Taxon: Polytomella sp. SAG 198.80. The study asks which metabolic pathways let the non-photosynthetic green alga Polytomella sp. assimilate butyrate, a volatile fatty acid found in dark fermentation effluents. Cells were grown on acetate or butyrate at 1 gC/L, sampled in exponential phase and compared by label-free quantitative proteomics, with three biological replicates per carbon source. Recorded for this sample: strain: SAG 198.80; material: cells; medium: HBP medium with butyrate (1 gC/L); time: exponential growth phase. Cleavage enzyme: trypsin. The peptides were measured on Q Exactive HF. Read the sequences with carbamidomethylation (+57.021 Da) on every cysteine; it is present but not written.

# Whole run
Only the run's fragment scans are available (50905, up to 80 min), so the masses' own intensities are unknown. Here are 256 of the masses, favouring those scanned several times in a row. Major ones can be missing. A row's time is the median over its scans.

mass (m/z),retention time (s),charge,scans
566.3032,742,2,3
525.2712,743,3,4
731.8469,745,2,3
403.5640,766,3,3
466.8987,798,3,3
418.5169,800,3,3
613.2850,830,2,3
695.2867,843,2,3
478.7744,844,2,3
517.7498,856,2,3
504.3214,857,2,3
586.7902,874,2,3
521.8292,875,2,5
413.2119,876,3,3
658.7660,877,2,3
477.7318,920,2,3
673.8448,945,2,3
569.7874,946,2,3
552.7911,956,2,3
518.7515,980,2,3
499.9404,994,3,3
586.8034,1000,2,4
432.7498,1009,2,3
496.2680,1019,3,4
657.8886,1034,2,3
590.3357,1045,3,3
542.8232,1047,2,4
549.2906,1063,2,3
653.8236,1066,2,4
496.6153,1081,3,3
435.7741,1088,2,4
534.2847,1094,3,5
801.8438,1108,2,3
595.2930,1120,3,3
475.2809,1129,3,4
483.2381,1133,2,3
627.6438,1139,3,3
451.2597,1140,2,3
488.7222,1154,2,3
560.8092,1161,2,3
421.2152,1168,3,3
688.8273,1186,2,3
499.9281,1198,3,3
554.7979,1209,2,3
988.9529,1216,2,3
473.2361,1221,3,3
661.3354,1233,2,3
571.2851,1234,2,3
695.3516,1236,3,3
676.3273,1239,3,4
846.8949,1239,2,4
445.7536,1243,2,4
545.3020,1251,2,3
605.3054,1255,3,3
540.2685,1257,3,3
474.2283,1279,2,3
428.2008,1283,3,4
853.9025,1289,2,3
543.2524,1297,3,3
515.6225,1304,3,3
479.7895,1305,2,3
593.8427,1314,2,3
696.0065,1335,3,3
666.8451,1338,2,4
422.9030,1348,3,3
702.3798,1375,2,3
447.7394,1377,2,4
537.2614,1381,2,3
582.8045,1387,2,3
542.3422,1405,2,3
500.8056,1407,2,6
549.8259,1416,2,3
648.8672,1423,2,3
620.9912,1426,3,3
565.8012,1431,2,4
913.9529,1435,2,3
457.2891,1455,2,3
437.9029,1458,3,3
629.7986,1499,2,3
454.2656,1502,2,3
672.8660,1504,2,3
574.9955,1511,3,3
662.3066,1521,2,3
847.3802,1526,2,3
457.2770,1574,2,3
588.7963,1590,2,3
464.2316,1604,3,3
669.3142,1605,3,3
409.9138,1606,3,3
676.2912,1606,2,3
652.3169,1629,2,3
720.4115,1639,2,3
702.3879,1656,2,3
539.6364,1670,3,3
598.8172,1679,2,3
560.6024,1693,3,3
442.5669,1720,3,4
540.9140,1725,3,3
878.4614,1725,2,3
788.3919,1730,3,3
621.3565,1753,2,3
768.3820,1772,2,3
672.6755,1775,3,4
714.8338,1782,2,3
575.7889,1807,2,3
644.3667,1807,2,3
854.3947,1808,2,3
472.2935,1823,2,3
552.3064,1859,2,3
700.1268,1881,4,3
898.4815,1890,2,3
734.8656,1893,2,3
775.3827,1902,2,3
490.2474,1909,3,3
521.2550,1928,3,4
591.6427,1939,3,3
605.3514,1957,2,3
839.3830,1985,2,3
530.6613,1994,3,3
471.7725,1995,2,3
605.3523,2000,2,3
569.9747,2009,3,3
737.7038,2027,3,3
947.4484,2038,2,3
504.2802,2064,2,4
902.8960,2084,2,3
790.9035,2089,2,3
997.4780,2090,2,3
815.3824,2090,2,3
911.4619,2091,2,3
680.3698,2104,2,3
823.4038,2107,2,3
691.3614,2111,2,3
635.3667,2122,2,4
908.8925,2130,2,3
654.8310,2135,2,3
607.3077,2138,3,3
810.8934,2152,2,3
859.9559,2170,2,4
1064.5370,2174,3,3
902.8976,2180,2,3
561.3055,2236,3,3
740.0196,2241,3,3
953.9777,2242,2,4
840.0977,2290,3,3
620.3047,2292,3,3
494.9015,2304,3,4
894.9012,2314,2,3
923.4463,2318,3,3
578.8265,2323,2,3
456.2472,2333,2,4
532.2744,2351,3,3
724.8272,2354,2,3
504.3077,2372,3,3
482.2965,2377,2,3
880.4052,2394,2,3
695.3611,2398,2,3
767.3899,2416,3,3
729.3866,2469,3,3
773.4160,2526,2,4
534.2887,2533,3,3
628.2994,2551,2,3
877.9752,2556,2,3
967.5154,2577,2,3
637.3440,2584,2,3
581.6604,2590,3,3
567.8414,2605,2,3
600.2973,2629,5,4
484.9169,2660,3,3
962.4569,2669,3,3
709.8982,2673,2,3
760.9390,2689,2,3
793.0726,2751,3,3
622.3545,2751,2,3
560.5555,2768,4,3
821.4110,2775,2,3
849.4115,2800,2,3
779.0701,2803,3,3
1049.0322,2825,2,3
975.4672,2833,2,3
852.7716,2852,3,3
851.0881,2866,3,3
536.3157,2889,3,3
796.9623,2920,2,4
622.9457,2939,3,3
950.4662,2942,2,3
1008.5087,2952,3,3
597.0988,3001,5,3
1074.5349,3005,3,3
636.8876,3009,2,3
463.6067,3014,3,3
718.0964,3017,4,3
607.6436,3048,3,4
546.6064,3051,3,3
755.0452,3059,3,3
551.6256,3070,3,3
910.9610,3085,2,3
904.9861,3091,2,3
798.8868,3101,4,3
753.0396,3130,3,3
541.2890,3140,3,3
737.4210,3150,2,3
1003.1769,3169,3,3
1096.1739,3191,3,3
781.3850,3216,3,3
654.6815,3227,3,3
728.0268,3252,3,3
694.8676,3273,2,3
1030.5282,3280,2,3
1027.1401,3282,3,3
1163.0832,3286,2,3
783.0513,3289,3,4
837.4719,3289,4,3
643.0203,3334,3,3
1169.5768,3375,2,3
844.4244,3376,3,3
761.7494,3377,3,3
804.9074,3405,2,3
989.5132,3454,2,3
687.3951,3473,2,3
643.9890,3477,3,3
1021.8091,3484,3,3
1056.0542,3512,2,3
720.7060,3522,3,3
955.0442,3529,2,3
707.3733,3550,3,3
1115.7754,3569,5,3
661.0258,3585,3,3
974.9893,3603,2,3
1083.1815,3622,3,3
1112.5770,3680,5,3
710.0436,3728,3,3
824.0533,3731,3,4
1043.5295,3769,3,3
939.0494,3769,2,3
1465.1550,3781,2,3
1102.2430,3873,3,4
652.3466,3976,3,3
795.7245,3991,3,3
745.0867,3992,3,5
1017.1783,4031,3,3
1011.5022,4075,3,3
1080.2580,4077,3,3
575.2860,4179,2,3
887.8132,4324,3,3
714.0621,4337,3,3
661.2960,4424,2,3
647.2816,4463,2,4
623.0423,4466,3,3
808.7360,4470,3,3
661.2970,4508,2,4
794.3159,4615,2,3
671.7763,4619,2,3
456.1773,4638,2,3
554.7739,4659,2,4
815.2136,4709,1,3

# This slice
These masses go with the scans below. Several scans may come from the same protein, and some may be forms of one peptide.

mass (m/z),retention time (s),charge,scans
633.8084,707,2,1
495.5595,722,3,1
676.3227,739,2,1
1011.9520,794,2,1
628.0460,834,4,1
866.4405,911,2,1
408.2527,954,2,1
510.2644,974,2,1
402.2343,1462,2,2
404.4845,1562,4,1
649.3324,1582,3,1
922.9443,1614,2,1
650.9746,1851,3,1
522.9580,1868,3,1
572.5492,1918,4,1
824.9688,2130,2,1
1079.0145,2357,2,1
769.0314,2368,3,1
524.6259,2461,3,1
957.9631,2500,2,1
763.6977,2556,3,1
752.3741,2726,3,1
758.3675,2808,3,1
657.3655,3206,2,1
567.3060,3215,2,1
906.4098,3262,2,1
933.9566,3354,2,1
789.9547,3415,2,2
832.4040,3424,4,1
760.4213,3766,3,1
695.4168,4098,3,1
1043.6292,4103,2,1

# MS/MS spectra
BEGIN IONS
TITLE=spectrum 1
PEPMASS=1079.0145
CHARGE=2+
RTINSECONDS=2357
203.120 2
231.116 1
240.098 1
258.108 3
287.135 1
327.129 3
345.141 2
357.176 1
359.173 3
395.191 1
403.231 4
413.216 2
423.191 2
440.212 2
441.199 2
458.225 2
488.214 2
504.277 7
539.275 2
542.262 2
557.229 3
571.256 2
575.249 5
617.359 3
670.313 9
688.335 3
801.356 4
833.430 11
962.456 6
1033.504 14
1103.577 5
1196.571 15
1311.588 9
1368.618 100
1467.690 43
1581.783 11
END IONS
Best match: MVQESLVGDYAESELTNAAK with an M+2 precursor (almost certain)
Fragment assignments: 1368.62 [y13] | 1467.69 [y14] | 1196.57 [y11] | 1033.50 [y10] | 833.43 [y8] | 1311.59 [y12] | 670.31 [b6-H2O] | 504.28 [y5] | 575.25 [b5] | 403.23 [y4] | 617.36 [y6] | 688.34 [b6] | 359.17 [b3] | 258.11 [int(QE)] | 327.13 [int(QES-H2O)] | 557.23 [b5-H2O] | 488.21 [b4] | 458.23 [int(QESL)] | 203.12 [a2] | 345.14 [int(QES)] | 357.18 [int(VQE)] | 231.12 [b2] | 287.14 [int(TNA)] | 240.10 [int(QE-H2O)]

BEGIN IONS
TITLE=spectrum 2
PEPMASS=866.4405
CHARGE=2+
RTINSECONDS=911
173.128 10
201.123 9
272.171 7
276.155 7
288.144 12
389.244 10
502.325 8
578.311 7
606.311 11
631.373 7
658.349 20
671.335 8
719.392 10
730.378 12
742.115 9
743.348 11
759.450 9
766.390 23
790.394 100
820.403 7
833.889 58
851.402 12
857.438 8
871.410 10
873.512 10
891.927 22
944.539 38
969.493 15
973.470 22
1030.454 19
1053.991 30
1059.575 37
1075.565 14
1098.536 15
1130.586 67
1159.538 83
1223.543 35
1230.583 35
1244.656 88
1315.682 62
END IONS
Best match: SLSEAGQDANKELLEK (almost certain)
Fragment assignments: 1244.66 [y11] | 1315.68 [y12] | 944.54 [y8] | 1059.58 [y9] | 1230.58 [b12] | 766.39 [y14^2+] | 658.35 [y12^2+] | 389.24 [y3] | 173.13 [a2] | 873.51 [y7] | 759.45 [y6] | 201.12 [b2] | 502.33 [y4] | 857.44 [precursor-H2O^2+] | 631.37 [y5] | 276.16 [y2]

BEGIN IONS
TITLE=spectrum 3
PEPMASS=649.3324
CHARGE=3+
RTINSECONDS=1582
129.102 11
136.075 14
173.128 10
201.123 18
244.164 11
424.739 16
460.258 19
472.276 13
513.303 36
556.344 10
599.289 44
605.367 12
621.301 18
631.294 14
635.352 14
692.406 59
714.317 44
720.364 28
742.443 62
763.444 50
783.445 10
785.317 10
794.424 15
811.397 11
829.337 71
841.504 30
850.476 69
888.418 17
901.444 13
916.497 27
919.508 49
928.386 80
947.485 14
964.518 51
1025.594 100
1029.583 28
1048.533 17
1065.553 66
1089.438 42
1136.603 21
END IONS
Best match: KLGGHAAVNAVVDDFYNR (highly likely)
Fragment assignments: 829.34 [y6] | 919.51 [b10] | 599.29 [y4] | 714.32 [y5] | 460.26 [b10^2+] | 424.74 [b9^2+] | 136.08 [imm(Y)] | 635.35 [b7]

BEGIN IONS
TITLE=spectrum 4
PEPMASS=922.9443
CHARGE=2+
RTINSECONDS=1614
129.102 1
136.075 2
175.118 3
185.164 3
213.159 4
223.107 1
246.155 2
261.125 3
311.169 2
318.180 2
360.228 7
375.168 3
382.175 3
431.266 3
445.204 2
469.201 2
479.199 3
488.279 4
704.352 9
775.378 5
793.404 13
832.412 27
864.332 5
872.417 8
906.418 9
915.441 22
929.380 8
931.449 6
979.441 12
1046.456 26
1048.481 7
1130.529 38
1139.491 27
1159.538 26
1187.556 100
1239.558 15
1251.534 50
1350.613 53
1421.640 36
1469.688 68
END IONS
Best match: IVFAYGSQM(+15.99)GASEEIAR (highly likely)
Fragment assignments: 1187.56 [y12-CH4SO] | 832.41 [y8] | 979.44 [y9] | 704.35 [y6] | 360.23 [b3] | 213.16 [b2] | 488.28 [y4] | 175.12 [y1] | 185.16 [a2] | 431.27 [b4] | 246.16 [y2] | 136.08 [imm(Y)]

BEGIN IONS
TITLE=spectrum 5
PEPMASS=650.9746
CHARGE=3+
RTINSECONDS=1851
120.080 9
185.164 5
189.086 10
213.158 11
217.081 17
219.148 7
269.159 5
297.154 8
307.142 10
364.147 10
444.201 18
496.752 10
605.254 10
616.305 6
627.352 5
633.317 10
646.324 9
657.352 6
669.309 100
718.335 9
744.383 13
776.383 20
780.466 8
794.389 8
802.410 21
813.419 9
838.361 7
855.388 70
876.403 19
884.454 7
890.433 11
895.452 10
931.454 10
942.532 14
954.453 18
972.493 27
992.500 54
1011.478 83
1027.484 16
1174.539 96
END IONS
Best match: SEFVGGTVYGVWPQHCK (almost certain)
Fragment assignments: 669.31 [y5] | 1174.54 [y9] | 1011.48 [y8] | 855.39 [y6] | 444.20 [y3] | 954.45 [y7] | 217.08 [b2] | 307.14 [y2] | 364.15 [b3] | 189.09 [a2] | 120.08 [imm(F)] | 794.39 [y14^2+] | 838.36 [y6-NH3]

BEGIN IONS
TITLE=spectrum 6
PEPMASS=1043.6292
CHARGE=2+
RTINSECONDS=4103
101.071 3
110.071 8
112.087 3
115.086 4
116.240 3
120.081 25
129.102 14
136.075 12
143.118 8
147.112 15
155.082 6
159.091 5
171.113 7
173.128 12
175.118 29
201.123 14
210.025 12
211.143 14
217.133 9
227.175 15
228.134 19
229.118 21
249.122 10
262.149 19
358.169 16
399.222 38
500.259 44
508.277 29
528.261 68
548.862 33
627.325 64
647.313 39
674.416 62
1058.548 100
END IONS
Best match: DLVAEVIAVVATTKPLIFGK with an M+2 precursor (more likely than not)
Fragment assignments: 528.26 [b5] | 627.33 [b6] | 674.42 [y6] | 399.22 [b4] | 120.08 [imm(F)] | 229.12 [b2] | 147.11 [y1] | 129.10 [y1-H2O] | 201.12 [a2]

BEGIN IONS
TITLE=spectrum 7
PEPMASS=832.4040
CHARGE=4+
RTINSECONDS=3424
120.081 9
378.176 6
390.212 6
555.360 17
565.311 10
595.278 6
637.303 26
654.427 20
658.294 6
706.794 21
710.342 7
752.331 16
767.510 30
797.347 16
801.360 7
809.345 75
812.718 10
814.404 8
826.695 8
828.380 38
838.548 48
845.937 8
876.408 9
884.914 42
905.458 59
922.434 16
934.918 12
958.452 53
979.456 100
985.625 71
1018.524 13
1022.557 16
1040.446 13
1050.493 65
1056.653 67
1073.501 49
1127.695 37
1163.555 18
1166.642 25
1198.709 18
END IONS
Best match: HQEVTSDSSSSKPLDGLFFTLAGLGDSNFNR (highly likely)
Fragment assignments: 979.46 [y9] | 809.35 [y7] | 1050.49 [y10] | 958.45 [b18^2+] | 1073.50 [b20-H2O^2+] | 884.91 [b17^2+] | 828.38 [b16^2+] | 637.30 [y5] | 752.33 [y6] | 797.35 [b7] | 922.43 [y8] | 1018.52 [y19-H2O^2+] | 876.41 [b17-NH3^2+] | 120.08 [imm(F)] | 595.28 [b5]

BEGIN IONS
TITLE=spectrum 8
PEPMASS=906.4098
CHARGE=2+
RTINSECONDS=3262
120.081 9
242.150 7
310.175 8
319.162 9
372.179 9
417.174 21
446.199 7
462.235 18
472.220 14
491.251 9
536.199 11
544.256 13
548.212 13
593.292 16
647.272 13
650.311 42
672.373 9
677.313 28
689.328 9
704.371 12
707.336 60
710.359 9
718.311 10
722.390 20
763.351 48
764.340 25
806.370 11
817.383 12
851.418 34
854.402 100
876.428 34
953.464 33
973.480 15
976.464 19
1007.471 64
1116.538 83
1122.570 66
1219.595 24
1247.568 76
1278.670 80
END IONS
Best match: QASFMMYVFGGPDAYK (almost certain)
Fragment assignments: 854.40 [y8] | 1116.54 [y10] | 1247.57 [y11] | 707.34 [y7] | 763.35 [y13^2+] | 650.31 [y6] | 953.46 [y9] | 417.17 [b4-NH3] | 593.29 [y5] | 548.21 [b5-NH3] | 120.08 [imm(F)] | 689.33 [y7-H2O] | 310.18 [y2]

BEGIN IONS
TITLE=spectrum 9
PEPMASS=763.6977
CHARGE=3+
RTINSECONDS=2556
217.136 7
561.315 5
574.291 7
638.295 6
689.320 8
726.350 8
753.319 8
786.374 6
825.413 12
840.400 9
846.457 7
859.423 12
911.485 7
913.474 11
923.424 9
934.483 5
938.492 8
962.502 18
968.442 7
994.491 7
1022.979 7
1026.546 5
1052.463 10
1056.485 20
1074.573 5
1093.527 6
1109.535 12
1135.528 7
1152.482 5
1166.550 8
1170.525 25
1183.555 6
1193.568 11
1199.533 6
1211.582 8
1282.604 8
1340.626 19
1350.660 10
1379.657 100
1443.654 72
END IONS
Best match: IMADSSLKPFFEGIDM(+15.99)STQR (highly likely)
Fragment assignments: 1379.66 [y12-CH4SO] | 1443.65 [y12] | 859.42 [y8-CH4SO] | 1052.46 [y9] | 923.42 [y8] | 1282.60 [y11-CH4SO] | 753.32 [y6] | 689.32 [y6-CH4SO] | 574.29 [y5-CH4SO] | 217.14 [a2] | 1022.98 [y18^2+] | 1135.53 [y10-CH4SO] | 1199.53 [y10] | 638.30 [y5] | 786.37 [y13^2+]

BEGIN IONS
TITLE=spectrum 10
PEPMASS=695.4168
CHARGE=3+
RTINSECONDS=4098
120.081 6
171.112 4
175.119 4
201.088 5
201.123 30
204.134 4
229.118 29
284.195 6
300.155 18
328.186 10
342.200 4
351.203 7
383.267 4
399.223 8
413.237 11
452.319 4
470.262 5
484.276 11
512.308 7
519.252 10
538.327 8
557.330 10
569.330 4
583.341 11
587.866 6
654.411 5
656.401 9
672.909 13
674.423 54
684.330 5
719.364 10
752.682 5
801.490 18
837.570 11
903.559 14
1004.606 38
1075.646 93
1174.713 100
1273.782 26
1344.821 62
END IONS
Best match: DLVAEVIAVVATTKPLIFGK (almost certain)
Fragment assignments: 1174.71 [y11] | 1075.65 [y10] | 1344.82 [y13] | 674.42 [y6] | 1004.61 [y9] | 201.12 [a2] | 229.12 [b2] | 1273.78 [y12] | 300.16 [int(VAE)] | 903.56 [y8] | 672.91 [y13^2+] | 413.24 [int(LVAE)] | 328.19 [b3] | 538.33 [y10^2+] | 399.22 [b4] | 351.20 [y3] | 587.87 [y11^2+] | 284.20 [int(LVA)] | 120.08 [imm(F)] | 201.09 [int(AE)] | 452.32 [int(KPLI)] | 171.11 [int(VA)] | 342.20 [int(EVI)] | 204.13 [y2] | 383.27 [int(VIAV)]

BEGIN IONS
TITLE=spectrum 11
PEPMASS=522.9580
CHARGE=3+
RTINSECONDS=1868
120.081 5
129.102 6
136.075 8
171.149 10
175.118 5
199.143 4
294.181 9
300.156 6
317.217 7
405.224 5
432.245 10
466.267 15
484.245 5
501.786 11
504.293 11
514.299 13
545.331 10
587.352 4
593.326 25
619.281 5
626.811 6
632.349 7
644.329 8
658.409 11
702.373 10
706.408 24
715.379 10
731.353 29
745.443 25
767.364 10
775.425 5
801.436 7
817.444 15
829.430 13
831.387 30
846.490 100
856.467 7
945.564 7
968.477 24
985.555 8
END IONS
Best match: APHVVQTQLGEIFK (highly likely)
Fragment assignments: 593.33 [y5] | 706.41 [y6] | 817.44 [y7-NH3] | 504.29 [b5] | 715.38 [b7-H2O] | 702.37 [b13-NH3^2+] | 294.18 [y2] | 632.35 [b6] | 300.16 [int(LGE)] | 129.10 [y1-H2O] | 405.22 [b4] | 120.08 [imm(F)]

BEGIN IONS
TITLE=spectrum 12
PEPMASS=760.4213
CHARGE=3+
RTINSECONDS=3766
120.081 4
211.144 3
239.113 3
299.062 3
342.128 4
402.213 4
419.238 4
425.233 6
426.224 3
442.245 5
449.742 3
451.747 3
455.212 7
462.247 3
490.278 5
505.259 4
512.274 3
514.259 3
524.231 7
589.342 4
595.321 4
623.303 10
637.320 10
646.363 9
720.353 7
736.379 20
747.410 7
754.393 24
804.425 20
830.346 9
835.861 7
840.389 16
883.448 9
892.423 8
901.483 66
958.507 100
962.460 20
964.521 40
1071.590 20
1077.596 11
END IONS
Best match: VPEDLSIPIIMIGPGTGVAPFR (almost certain)
Fragment assignments: 958.51 [y10] | 901.48 [y9] | 964.52 [b9] | 754.39 [b7] | 736.38 [b7-H2O] | 1071.59 [y11] | 804.43 [y8] | 623.30 [b6-H2O] | 646.36 [y6] | 747.41 [y7] | 455.21 [int(PEDL)] | 490.28 [y4] | 442.25 [y9-H2O^2+] | 589.34 [y5] | 402.21 [y3-NH3] | 419.24 [y3] | 342.13 [int(PED)] | 120.08 [imm(F)] | 211.14 [int(IP)]

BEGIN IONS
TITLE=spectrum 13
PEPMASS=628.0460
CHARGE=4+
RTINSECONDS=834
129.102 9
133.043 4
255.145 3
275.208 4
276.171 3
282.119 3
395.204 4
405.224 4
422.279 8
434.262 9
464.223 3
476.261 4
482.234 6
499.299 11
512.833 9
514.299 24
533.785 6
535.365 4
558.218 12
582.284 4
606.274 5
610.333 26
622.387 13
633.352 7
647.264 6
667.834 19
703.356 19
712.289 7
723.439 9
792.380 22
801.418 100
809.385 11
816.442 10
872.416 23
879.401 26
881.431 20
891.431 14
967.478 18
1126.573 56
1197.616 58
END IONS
Best match: QSSDSAATCPVAHASSNDTSLFKK (almost certain)
Fragment assignments: 801.42 [y15^2+] | 1197.62 [y11] | 1126.57 [y10] | 881.43 [y16^2+] | 703.36 [y13^2+] | 667.83 [y12^2+] | 967.48 [y18^2+] | 622.39 [y5] | 558.22 [b6-H2O] | 129.10 [y1-H2O] | 723.44 [y6] | 422.28 [y3] | 647.26 [b7] | 275.21 [y2] | 476.26 [int(PVAHA)] | 405.22 [int(PVAH)] | 535.37 [y4] | 133.04 [imm(C(cam))] | 276.17 [int(FK)]

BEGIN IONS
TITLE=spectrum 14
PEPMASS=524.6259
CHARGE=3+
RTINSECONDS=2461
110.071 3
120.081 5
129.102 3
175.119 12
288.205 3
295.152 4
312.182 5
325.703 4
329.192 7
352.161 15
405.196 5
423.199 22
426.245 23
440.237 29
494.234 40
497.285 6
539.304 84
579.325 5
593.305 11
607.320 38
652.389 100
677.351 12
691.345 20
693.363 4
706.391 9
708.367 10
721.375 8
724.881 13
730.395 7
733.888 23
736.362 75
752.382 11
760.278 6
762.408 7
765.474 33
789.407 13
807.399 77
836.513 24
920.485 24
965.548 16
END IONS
Best match: DVHAALEALLVQHR (almost certain)
Fragment assignments: 652.39 [y5] | 539.30 [y4] | 807.40 [b8] | 736.36 [b7] | 494.23 [b5] | 607.32 [b6] | 765.47 [y6] | 440.24 [y3] | 920.49 [b9] | 836.51 [y7] | 423.20 [b4] | 965.55 [y8] | 352.16 [b3] | 175.12 [y1] | 708.37 [a7] | 579.33 [a6] | 295.15 [y2-NH3] | 110.07 [imm(H)]

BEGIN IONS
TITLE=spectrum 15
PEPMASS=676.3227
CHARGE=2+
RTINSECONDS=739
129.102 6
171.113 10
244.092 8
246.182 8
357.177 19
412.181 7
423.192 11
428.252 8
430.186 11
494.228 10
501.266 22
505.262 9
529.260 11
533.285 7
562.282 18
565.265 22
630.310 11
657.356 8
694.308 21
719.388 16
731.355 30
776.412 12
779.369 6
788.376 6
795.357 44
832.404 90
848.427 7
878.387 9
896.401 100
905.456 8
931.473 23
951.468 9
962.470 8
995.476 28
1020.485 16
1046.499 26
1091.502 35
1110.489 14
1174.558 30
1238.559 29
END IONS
Best match: LAM(+15.99)DELQTASEK (highly likely)
Fragment assignments: 1174.56 [y11-CH4SO] | 1238.56 [y11] | 1020.49 [y9] | 776.41 [y7] | 905.46 [y8] | 129.10 [y1-H2O]

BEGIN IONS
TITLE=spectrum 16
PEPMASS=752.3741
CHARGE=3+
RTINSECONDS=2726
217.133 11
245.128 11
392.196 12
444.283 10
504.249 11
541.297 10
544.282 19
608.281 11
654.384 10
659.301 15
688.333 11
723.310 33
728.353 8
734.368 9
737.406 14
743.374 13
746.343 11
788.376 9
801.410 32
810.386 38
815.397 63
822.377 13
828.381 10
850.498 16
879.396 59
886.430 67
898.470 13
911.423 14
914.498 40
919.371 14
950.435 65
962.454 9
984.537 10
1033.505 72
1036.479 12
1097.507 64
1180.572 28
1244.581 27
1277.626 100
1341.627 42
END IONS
Best match: IM(+15.99)KDPSLIPFFAGVDM(+15.99)ASQR (almost certain)
Fragment assignments: 1277.63 [y12-CH4SO] | 1033.51 [y10-CH4SO] | 950.44 [y9] | 1097.51 [y10] | 815.40 [y8-CH4SO] | 879.40 [y8] | 1341.63 [y12] | 914.50 [b8] | 723.31 [y6] | 801.41 [b7] | 1180.57 [y11-CH4SO] | 1244.58 [y11] | 544.28 [y5-CH4SO] | 850.50 [b8-CH4SO] | 822.38 [y7] | 392.20 [int(PFF)] | 608.28 [y5] | 504.25 [b4] | 688.33 [b6]

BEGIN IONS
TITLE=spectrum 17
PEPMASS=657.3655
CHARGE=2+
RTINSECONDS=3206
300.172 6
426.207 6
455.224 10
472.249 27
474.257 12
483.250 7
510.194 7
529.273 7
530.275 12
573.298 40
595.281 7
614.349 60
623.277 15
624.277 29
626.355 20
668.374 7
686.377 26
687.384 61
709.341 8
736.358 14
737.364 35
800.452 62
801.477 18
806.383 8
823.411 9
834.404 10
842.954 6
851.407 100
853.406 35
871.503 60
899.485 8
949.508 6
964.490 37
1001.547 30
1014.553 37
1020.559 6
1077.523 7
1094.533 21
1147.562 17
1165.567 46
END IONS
Best match: LWTLWPQLEK (about even)
Fragment assignments: 614.35 [y5] | 1014.55 [y8] | 1020.56 [b8-H2O] | 300.17 [b2]

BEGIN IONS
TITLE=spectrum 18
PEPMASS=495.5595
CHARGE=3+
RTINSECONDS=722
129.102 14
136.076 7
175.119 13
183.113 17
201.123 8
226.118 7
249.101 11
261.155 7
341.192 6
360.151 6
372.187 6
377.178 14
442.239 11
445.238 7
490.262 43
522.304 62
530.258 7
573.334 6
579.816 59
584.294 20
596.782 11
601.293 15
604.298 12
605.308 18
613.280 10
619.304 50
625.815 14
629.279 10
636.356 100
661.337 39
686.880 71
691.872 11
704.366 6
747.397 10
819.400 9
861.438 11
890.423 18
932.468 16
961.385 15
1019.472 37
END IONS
Best match: M(+15.99)EFEANKELSDR (almost certain)
Fragment assignments: 619.30 [y5] | 490.26 [y4] | 601.29 [y5-H2O] | 377.18 [y3] | 175.12 [y1] | 861.44 [y7] | 747.40 [y6] | 372.19 [int(NKE)] | 360.15 [y3-NH3]

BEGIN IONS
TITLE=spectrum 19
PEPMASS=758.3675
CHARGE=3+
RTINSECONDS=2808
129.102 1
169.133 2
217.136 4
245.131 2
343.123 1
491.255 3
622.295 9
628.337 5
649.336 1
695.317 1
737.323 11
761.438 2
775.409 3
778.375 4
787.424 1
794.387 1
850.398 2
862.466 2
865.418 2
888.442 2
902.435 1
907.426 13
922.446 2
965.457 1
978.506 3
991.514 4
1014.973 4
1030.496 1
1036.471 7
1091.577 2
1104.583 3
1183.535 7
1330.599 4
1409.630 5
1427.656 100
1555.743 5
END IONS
Against scan 9, the neutral mass is about 15.99 Da lighter. Shifted by that mass: that scan's y5 to 622.30, y6 to 737.32, y8 to 907.43, y9 to 1036.47, y10 to 1183.54.
Best match: IMADSSLKPFFEGIDMSTQR (almost certain)
Fragment assignments: 1427.66 [y12] | 907.43 [y8] | 737.32 [y6] | 622.30 [y5] | 1183.54 [y10] | 1036.47 [y9] | 1555.74 [y13] | 1409.63 [y12-H2O] | 1330.60 [y11] | 778.38 [y13^2+] | 217.14 [a2] | 1014.97 [y18^2+] | 491.26 [y4] | 245.13 [b2] | 850.40 [y7]

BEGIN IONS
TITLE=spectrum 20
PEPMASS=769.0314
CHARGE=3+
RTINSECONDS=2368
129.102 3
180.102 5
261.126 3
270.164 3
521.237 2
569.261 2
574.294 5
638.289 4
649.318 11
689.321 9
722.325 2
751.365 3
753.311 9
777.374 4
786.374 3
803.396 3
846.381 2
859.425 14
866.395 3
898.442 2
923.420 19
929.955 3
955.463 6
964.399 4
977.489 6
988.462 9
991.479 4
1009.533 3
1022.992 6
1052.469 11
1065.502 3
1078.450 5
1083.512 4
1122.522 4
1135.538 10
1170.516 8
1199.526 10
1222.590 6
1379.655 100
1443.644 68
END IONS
Against scan 9, the neutral mass is about 16.00 Da heavier. The peaks in common include scan 9's y5, y6, y8, y9, y10, y12, y13^2+ and y18^2+.
Best match: IM(+15.99)ADSSLKPFFEGIDM(+15.99)STQR (almost certain)
Fragment assignments: 1379.66 [y12-CH4SO] | 1443.64 [y12] | 923.42 [y8] | 859.43 [y8-CH4SO] | 1052.47 [y9] | 1199.53 [y10] | 1135.54 [y10-CH4SO] | 988.46 [y9-CH4SO] | 689.32 [y6-CH4SO] | 753.31 [y6] | 1022.99 [y18^2+] | 574.29 [y5-CH4SO] | 638.29 [y5] | 777.37 [y13-H2O^2+] | 786.37 [y13^2+] | 866.40 [y7] | 261.13 [b2] | 929.96 [y16^2+] | 722.33 [y12^2+] | 521.24 [int(PFFE)]

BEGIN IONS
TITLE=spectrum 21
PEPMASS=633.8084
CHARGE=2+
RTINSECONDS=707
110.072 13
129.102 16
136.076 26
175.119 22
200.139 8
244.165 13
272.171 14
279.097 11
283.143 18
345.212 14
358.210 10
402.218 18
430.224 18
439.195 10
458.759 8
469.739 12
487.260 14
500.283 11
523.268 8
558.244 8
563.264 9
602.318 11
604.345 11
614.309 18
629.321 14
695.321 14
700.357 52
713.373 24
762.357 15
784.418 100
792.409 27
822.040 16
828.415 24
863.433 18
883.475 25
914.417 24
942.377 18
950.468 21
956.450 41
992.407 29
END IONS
Best match: YFQQAEAANPK (almost certain)
Fragment assignments: 700.36 [y7] | 136.08 [imm(Y)] | 828.42 [y8] | 283.14 [a2] | 129.10 [y1-H2O] | 629.32 [y6] | 244.17 [y2] | 469.74 [y9-H2O^2+] | 500.28 [y5] | 439.20 [b3] | 358.21 [y3]

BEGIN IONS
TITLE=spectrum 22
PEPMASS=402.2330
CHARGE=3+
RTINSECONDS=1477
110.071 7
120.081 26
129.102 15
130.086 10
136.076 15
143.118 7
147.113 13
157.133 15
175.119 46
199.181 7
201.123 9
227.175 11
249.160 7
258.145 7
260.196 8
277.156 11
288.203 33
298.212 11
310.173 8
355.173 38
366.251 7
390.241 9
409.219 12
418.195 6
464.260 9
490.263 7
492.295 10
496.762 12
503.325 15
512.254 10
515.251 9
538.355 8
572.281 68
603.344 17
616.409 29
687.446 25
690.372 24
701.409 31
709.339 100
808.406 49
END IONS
Best match: VLALVHYYAR (almost certain)
Fragment assignments: 709.34 [y5] | 572.28 [y4] | 808.41 [y6] | 175.12 [y1] | 355.17 [y5^2+] | 136.08 [imm(Y)] | 409.22 [y3] | 298.21 [int(LAL)] | 110.07 [imm(H)]

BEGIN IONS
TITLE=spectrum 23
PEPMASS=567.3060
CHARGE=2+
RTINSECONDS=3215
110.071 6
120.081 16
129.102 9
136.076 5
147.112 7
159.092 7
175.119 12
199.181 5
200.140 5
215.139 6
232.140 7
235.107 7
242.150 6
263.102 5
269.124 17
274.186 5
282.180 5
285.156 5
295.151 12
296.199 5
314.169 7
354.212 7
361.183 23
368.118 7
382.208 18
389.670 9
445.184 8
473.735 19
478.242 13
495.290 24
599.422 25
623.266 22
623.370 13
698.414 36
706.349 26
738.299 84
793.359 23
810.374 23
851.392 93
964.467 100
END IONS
Best match: unassigned

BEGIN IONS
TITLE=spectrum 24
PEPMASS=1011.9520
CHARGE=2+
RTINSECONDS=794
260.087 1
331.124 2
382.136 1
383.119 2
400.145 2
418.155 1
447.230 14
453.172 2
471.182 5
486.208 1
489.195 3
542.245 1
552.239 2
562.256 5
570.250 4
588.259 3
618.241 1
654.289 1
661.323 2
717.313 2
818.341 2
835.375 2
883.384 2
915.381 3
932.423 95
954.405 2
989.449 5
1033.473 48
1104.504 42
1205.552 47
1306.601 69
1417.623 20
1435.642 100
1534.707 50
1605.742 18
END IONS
Best match: none found

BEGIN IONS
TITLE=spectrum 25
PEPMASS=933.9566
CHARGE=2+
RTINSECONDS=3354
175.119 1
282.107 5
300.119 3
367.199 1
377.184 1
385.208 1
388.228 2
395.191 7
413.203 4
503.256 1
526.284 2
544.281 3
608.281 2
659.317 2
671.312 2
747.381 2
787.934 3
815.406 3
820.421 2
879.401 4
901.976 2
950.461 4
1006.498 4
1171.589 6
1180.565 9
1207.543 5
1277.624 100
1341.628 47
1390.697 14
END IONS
Compared with scan 16, the neutral mass is about 388.20 Da lighter. The peaks in common include that scan's y5, y8 and y12. Shifted by that mass: scan 16's b7 to 413.20 (b4 here), b8 to 526.28 (b5 here).
Best match: DPSLIPFFAGVDM(+15.99)ASQR (highly likely)
Fragment assignments: 1277.62 [y12-CH4SO] | 1341.63 [y12] | 395.19 [b4-H2O] | 282.11 [b3-H2O] | 413.20 [b4] | 879.40 [y8] | 544.28 [y5-CH4SO] | 300.12 [b3] | 526.28 [b5] | 608.28 [y5] | 671.31 [y12^2+] | 385.21 [a4] | 175.12 [y1]

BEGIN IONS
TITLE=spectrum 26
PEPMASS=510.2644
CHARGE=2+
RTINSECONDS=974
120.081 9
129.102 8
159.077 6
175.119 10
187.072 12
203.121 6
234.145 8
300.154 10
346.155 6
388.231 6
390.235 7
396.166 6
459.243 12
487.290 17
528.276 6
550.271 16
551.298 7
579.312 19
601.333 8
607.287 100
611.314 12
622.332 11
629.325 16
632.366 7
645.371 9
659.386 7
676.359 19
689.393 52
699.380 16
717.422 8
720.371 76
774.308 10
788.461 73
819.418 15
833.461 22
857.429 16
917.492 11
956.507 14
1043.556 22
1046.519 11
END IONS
Best match: DALLGCGVSK (almost certain)
Fragment assignments: 607.29 [y6] | 720.37 [y7] | 833.46 [y8] | 550.27 [y5] | 187.07 [b2] | 300.15 [b3] | 129.10 [y1-H2O] | 234.15 [y2] | 390.24 [y4] | 159.08 [a2]

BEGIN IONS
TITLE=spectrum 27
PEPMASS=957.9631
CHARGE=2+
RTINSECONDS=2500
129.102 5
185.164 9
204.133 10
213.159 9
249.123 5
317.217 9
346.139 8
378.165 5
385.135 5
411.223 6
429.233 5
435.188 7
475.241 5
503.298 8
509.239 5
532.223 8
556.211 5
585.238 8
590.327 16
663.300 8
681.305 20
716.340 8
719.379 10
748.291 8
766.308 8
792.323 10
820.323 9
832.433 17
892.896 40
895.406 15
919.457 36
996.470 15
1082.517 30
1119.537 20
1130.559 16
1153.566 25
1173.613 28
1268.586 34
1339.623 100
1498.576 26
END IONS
Best match: VLDTFADAYSNQSWIGK (almost certain)
Fragment assignments: 1339.62 [y12] | 919.46 [y8] | 1268.59 [y11] | 1082.52 [y9] | 1153.57 [y10] | 832.43 [y7] | 590.33 [y5] | 996.47 [b9] | 204.13 [y2] | 213.16 [b2] | 185.16 [a2] | 317.22 [y3] | 503.30 [y4] | 435.19 [int(DTFA)] | 411.22 [b4-H2O] | 429.23 [b4] | 249.12 [int(TF)] | 129.10 [y1-H2O]

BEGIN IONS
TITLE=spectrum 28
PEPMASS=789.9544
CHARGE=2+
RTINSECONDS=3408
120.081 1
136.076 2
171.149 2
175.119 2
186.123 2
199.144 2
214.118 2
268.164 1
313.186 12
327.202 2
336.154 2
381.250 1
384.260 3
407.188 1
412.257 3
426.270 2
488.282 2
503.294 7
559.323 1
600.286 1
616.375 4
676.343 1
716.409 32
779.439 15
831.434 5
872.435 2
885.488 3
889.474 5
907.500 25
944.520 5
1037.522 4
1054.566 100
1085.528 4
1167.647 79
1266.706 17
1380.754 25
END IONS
Best match: VVNVLFQYLGTAVR (almost certain)
Fragment assignments: 1054.57 [y9] | 1167.65 [y10] | 1380.75 [y12] | 907.50 [y8] | 1266.71 [y11] | 779.44 [y7] | 313.19 [b3] | 503.29 [y5] | 616.38 [y6] | 384.26 [a4] | 412.26 [b4] | 214.12 [int(VN)] | 199.14 [b2] | 327.20 [int(NVL)] | 171.15 [a2] | 488.28 [int(VLFQ)] | 186.12 [int(VN-CO)] | 175.12 [y1] | 136.08 [imm(Y)] | 426.27 [int(VNVL)] | 120.08 [imm(F)]

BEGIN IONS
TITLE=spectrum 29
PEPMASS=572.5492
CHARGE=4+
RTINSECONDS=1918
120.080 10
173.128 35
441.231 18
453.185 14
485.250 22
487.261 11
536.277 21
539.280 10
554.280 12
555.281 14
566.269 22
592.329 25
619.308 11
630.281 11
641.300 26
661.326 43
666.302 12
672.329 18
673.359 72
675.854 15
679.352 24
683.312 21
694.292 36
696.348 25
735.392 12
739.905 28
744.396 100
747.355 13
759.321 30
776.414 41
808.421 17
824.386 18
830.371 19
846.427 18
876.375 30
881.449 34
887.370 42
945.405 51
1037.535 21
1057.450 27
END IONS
Best match: SLNEDIHKLEAGVHAVSGTPGR (highly likely)
Fragment assignments: 744.40 [y8] | 673.36 [y7] | 173.13 [a2] | 881.45 [y9] | 739.91 [y15^2+] | 696.35 [y20^3+] | 1037.54 [y11] | 441.23 [y9^2+] | 672.33 [b6] | 808.42 [y16^2+] | 675.85 [y14^2+] | 487.26 [y5] | 619.31 [y13^2+] | 539.28 [y16^3+]

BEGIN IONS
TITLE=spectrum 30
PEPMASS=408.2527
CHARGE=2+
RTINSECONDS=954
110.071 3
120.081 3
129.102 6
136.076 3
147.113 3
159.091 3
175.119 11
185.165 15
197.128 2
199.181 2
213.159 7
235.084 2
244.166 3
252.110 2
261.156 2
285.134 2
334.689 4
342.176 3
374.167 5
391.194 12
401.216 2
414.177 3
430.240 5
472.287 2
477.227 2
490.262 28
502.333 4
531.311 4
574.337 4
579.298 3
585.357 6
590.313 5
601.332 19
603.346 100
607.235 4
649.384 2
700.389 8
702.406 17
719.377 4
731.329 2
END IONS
Best match: LVIVTDR (highly likely)
Fragment assignments: 603.35 [y5] | 490.26 [y4] | 185.17 [a2] | 391.19 [y3] | 175.12 [y1] | 213.16 [b2] | 374.17 [y3-NH3]

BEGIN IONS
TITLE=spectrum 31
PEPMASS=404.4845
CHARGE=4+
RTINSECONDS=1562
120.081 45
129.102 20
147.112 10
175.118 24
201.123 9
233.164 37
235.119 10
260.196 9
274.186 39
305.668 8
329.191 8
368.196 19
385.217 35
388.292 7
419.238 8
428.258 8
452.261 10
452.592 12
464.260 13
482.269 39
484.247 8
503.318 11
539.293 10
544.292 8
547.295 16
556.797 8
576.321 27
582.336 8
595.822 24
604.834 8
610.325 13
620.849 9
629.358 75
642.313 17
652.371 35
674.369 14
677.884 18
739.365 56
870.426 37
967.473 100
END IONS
Best match: IFPNRIEELDKLK (almost certain)
Fragment assignments: 629.36 [y10^2+] | 120.08 [imm(F)] | 233.16 [a2] | 129.10 [y1-H2O] | 677.88 [y11^2+] | 610.33 [int(PNRIE)] | 452.59 [y11^3+ isotope] | 503.32 [y4] | 147.11 [y1] | 452.26 [y11^3+] | 260.20 [y2] | 620.85 [y10-NH3^2+] | 388.29 [y3]

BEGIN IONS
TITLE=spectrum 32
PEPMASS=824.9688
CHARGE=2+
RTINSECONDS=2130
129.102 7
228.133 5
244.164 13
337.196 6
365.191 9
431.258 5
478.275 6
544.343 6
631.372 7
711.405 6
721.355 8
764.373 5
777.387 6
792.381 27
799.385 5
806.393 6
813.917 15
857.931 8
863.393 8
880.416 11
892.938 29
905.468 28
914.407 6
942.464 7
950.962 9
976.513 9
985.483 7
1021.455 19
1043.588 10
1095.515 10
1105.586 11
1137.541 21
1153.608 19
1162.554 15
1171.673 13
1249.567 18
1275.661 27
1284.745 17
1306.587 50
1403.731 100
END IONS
Best match: VAGHLQDALLSLGVQK (almost certain)
Fragment assignments: 905.47 [b9] | 1284.75 [y12] | 1171.67 [y11] | 1105.59 [b11] | 365.19 [b4] | 721.36 [b7] | 631.37 [y6] | 129.10 [y1-H2O] | 711.41 [y13^2+] | 337.20 [a4] | 478.28 [b5] | 544.34 [y5] | 228.13 [b3] | 431.26 [y4]

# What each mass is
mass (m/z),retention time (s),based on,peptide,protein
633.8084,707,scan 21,YFQQAEAANPK,Tetratricopeptide repeat protein 21B (A0A7S0VL94)
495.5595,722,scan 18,M(+15.99)EFEANKELSDR,NADH dehydrogenase [ubiquinone] 1 beta subcomplex subunit 9 (A0A7S0UJY7)
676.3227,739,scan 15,LAM(+15.99)DELQTASEK,Tetratricopeptide repeat protein 21B (A0A7S0VL94)
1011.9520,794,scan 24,unassigned,-
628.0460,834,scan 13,QSSDSAATCPVAHASSNDTSLFKK,Group 1 truncated hemoglobin (A0A7S0VKG0)
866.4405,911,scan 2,SLSEAGQDANKELLEK,Uncharacterized protein (A0A7S0YIY4)
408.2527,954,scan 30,LVIVTDR,Methionine synthase reductase (A0A7S0VE18)
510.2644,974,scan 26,DALLGCGVSK,Group 1 truncated hemoglobin (A0A7S0VKG0)
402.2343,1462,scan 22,VLALVHYYAR,Tetratricopeptide repeat protein 21B (A0A7S0VL94)
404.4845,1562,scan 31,IFPNRIEELDKLK,Uncharacterized protein (A0A7S0YIY4)
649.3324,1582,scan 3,KLGGHAAVNAVVDDFYNR,Group 1 truncated hemoglobin (A0A7S0VKG0)
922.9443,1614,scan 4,IVFAYGSQM(+15.99)GASEEIAR,Methionine synthase reductase (A0A7S0VE18)
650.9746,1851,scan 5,SEFVGGTVYGVWPQHCK,NADH dehydrogenase [ubiquinone] 1 beta subcomplex subunit 9 (A0A7S0UJY7)
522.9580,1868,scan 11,APHVVQTQLGEIFK,Importin N-terminal domain-containing protein (A0A7S0V0E3)
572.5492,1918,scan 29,SLNEDIHKLEAGVHAVSGTPGR,RNA helicase (A0A7S0VFM7)
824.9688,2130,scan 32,VAGHLQDALLSLGVQK,Group 1 truncated hemoglobin (A0A7S0VKG0)
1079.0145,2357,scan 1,MVQESLVGDYAESELTNAAK with an M+2 precursor,Importin N-terminal domain-containing protein (A0A7S0V0E3)
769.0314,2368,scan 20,IM(+15.99)ADSSLKPFFEGIDM(+15.99)STQR,Group 1 truncated hemoglobin (A0A7S0VKG0)
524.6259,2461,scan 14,DVHAALEALLVQHR,Methionine synthase reductase (A0A7S0VE18)
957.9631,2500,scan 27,VLDTFADAYSNQSWIGK,Uncharacterized protein (A0A7S0YIY4)
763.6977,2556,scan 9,IMADSSLKPFFEGIDM(+15.99)STQR,Group 1 truncated hemoglobin (A0A7S0VKG0)
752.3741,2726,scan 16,IM(+15.99)KDPSLIPFFAGVDM(+15.99)ASQR,Group 1 truncated hemoglobin (A0A7S0VKG0)
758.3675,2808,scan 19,IMADSSLKPFFEGIDMSTQR,Group 1 truncated hemoglobin (A0A7S0VKG0)
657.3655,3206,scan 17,LWTLWPQLEK (uncertain),"Importin N-terminal domain-containing protein (A0A7S0V0E3), if the peptide is right"
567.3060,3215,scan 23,unassigned,-
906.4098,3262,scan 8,QASFMMYVFGGPDAYK,Group 1 truncated hemoglobin (A0A7S0VKG0)
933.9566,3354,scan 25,DPSLIPFFAGVDM(+15.99)ASQR,Group 1 truncated hemoglobin (A0A7S0VKG0)
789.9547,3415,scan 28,VVNVLFQYLGTAVR,Importin N-terminal domain-containing protein (A0A7S0V0E3)
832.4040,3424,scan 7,HQEVTSDSSSSKPLDGLFFTLAGLGDSNFNR,Methionine synthase reductase (A0A7S0VE18)
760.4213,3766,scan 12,VPEDLSIPIIMIGPGTGVAPFR,Methionine synthase reductase (A0A7S0VE18)
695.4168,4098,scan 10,DLVAEVIAVVATTKPLIFGK,Group 1 truncated hemoglobin (A0A7S0VKG0)
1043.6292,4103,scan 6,DLVAEVIAVVATTKPLIFGK with an M+2 precursor (uncertain),"Group 1 truncated hemoglobin (A0A7S0VKG0), if the peptide is right"

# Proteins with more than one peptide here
- Scans 1, 11 and 28: 3 peptides of Importin N-terminal domain-containing protein (PPAR00522_LOCUS12286, A0A7S0V0E3, Polytomella parva). These scans cover residues 104-117, 328-341 and 745-764 of its 1053 residues. Scan 17 may belong here too.
- Scans 2, 27 and 31: 3 peptides of Uncharacterized protein (PPAR00522_LOCUS13675, A0A7S0YIY4, Polytomella parva). These scans cover residues 62-74, 104-120 and 212-227 of its 240 residues.
- Scans 3, 8, 9, 10, 13, 16, 19, 20, 25, 26 and 32: 9 peptides of Group 1 truncated hemoglobin (PPAR00522_LOCUS21162, A0A7S0VKG0, Polytomella parva). These scans cover residues 8-68, 71-86, 117-126, 174-193 and 236-271 of its 286 residues. Scan 6 may belong here too.
- Scans 4, 7, 12, 14 and 30: 5 peptides of Methionine synthase reductase (PPAR00522_LOCUS17161, A0A7S0VE18, Polytomella parva). These scans cover residues 102-118, 187-217, 387-393, 711-732 and 855-868 of its 894 residues.
- Scans 5 and 18: 2 peptides of NADH dehydrogenase [ubiquinone] 1 beta subcomplex subunit 9 (PPAR00522_LOCUS1245, A0A7S0UJY7, Polytomella parva). These scans cover residues 45-56 and 82-98 of its 121 residues.
- Scans 15, 21 and 22: 3 peptides of Tetratricopeptide repeat protein 21B (PPAR00522_LOCUS21948, A0A7S0VL94, Polytomella parva). These scans cover residues 5-14, 344-355 and 1057-1067 of its 1354 residues.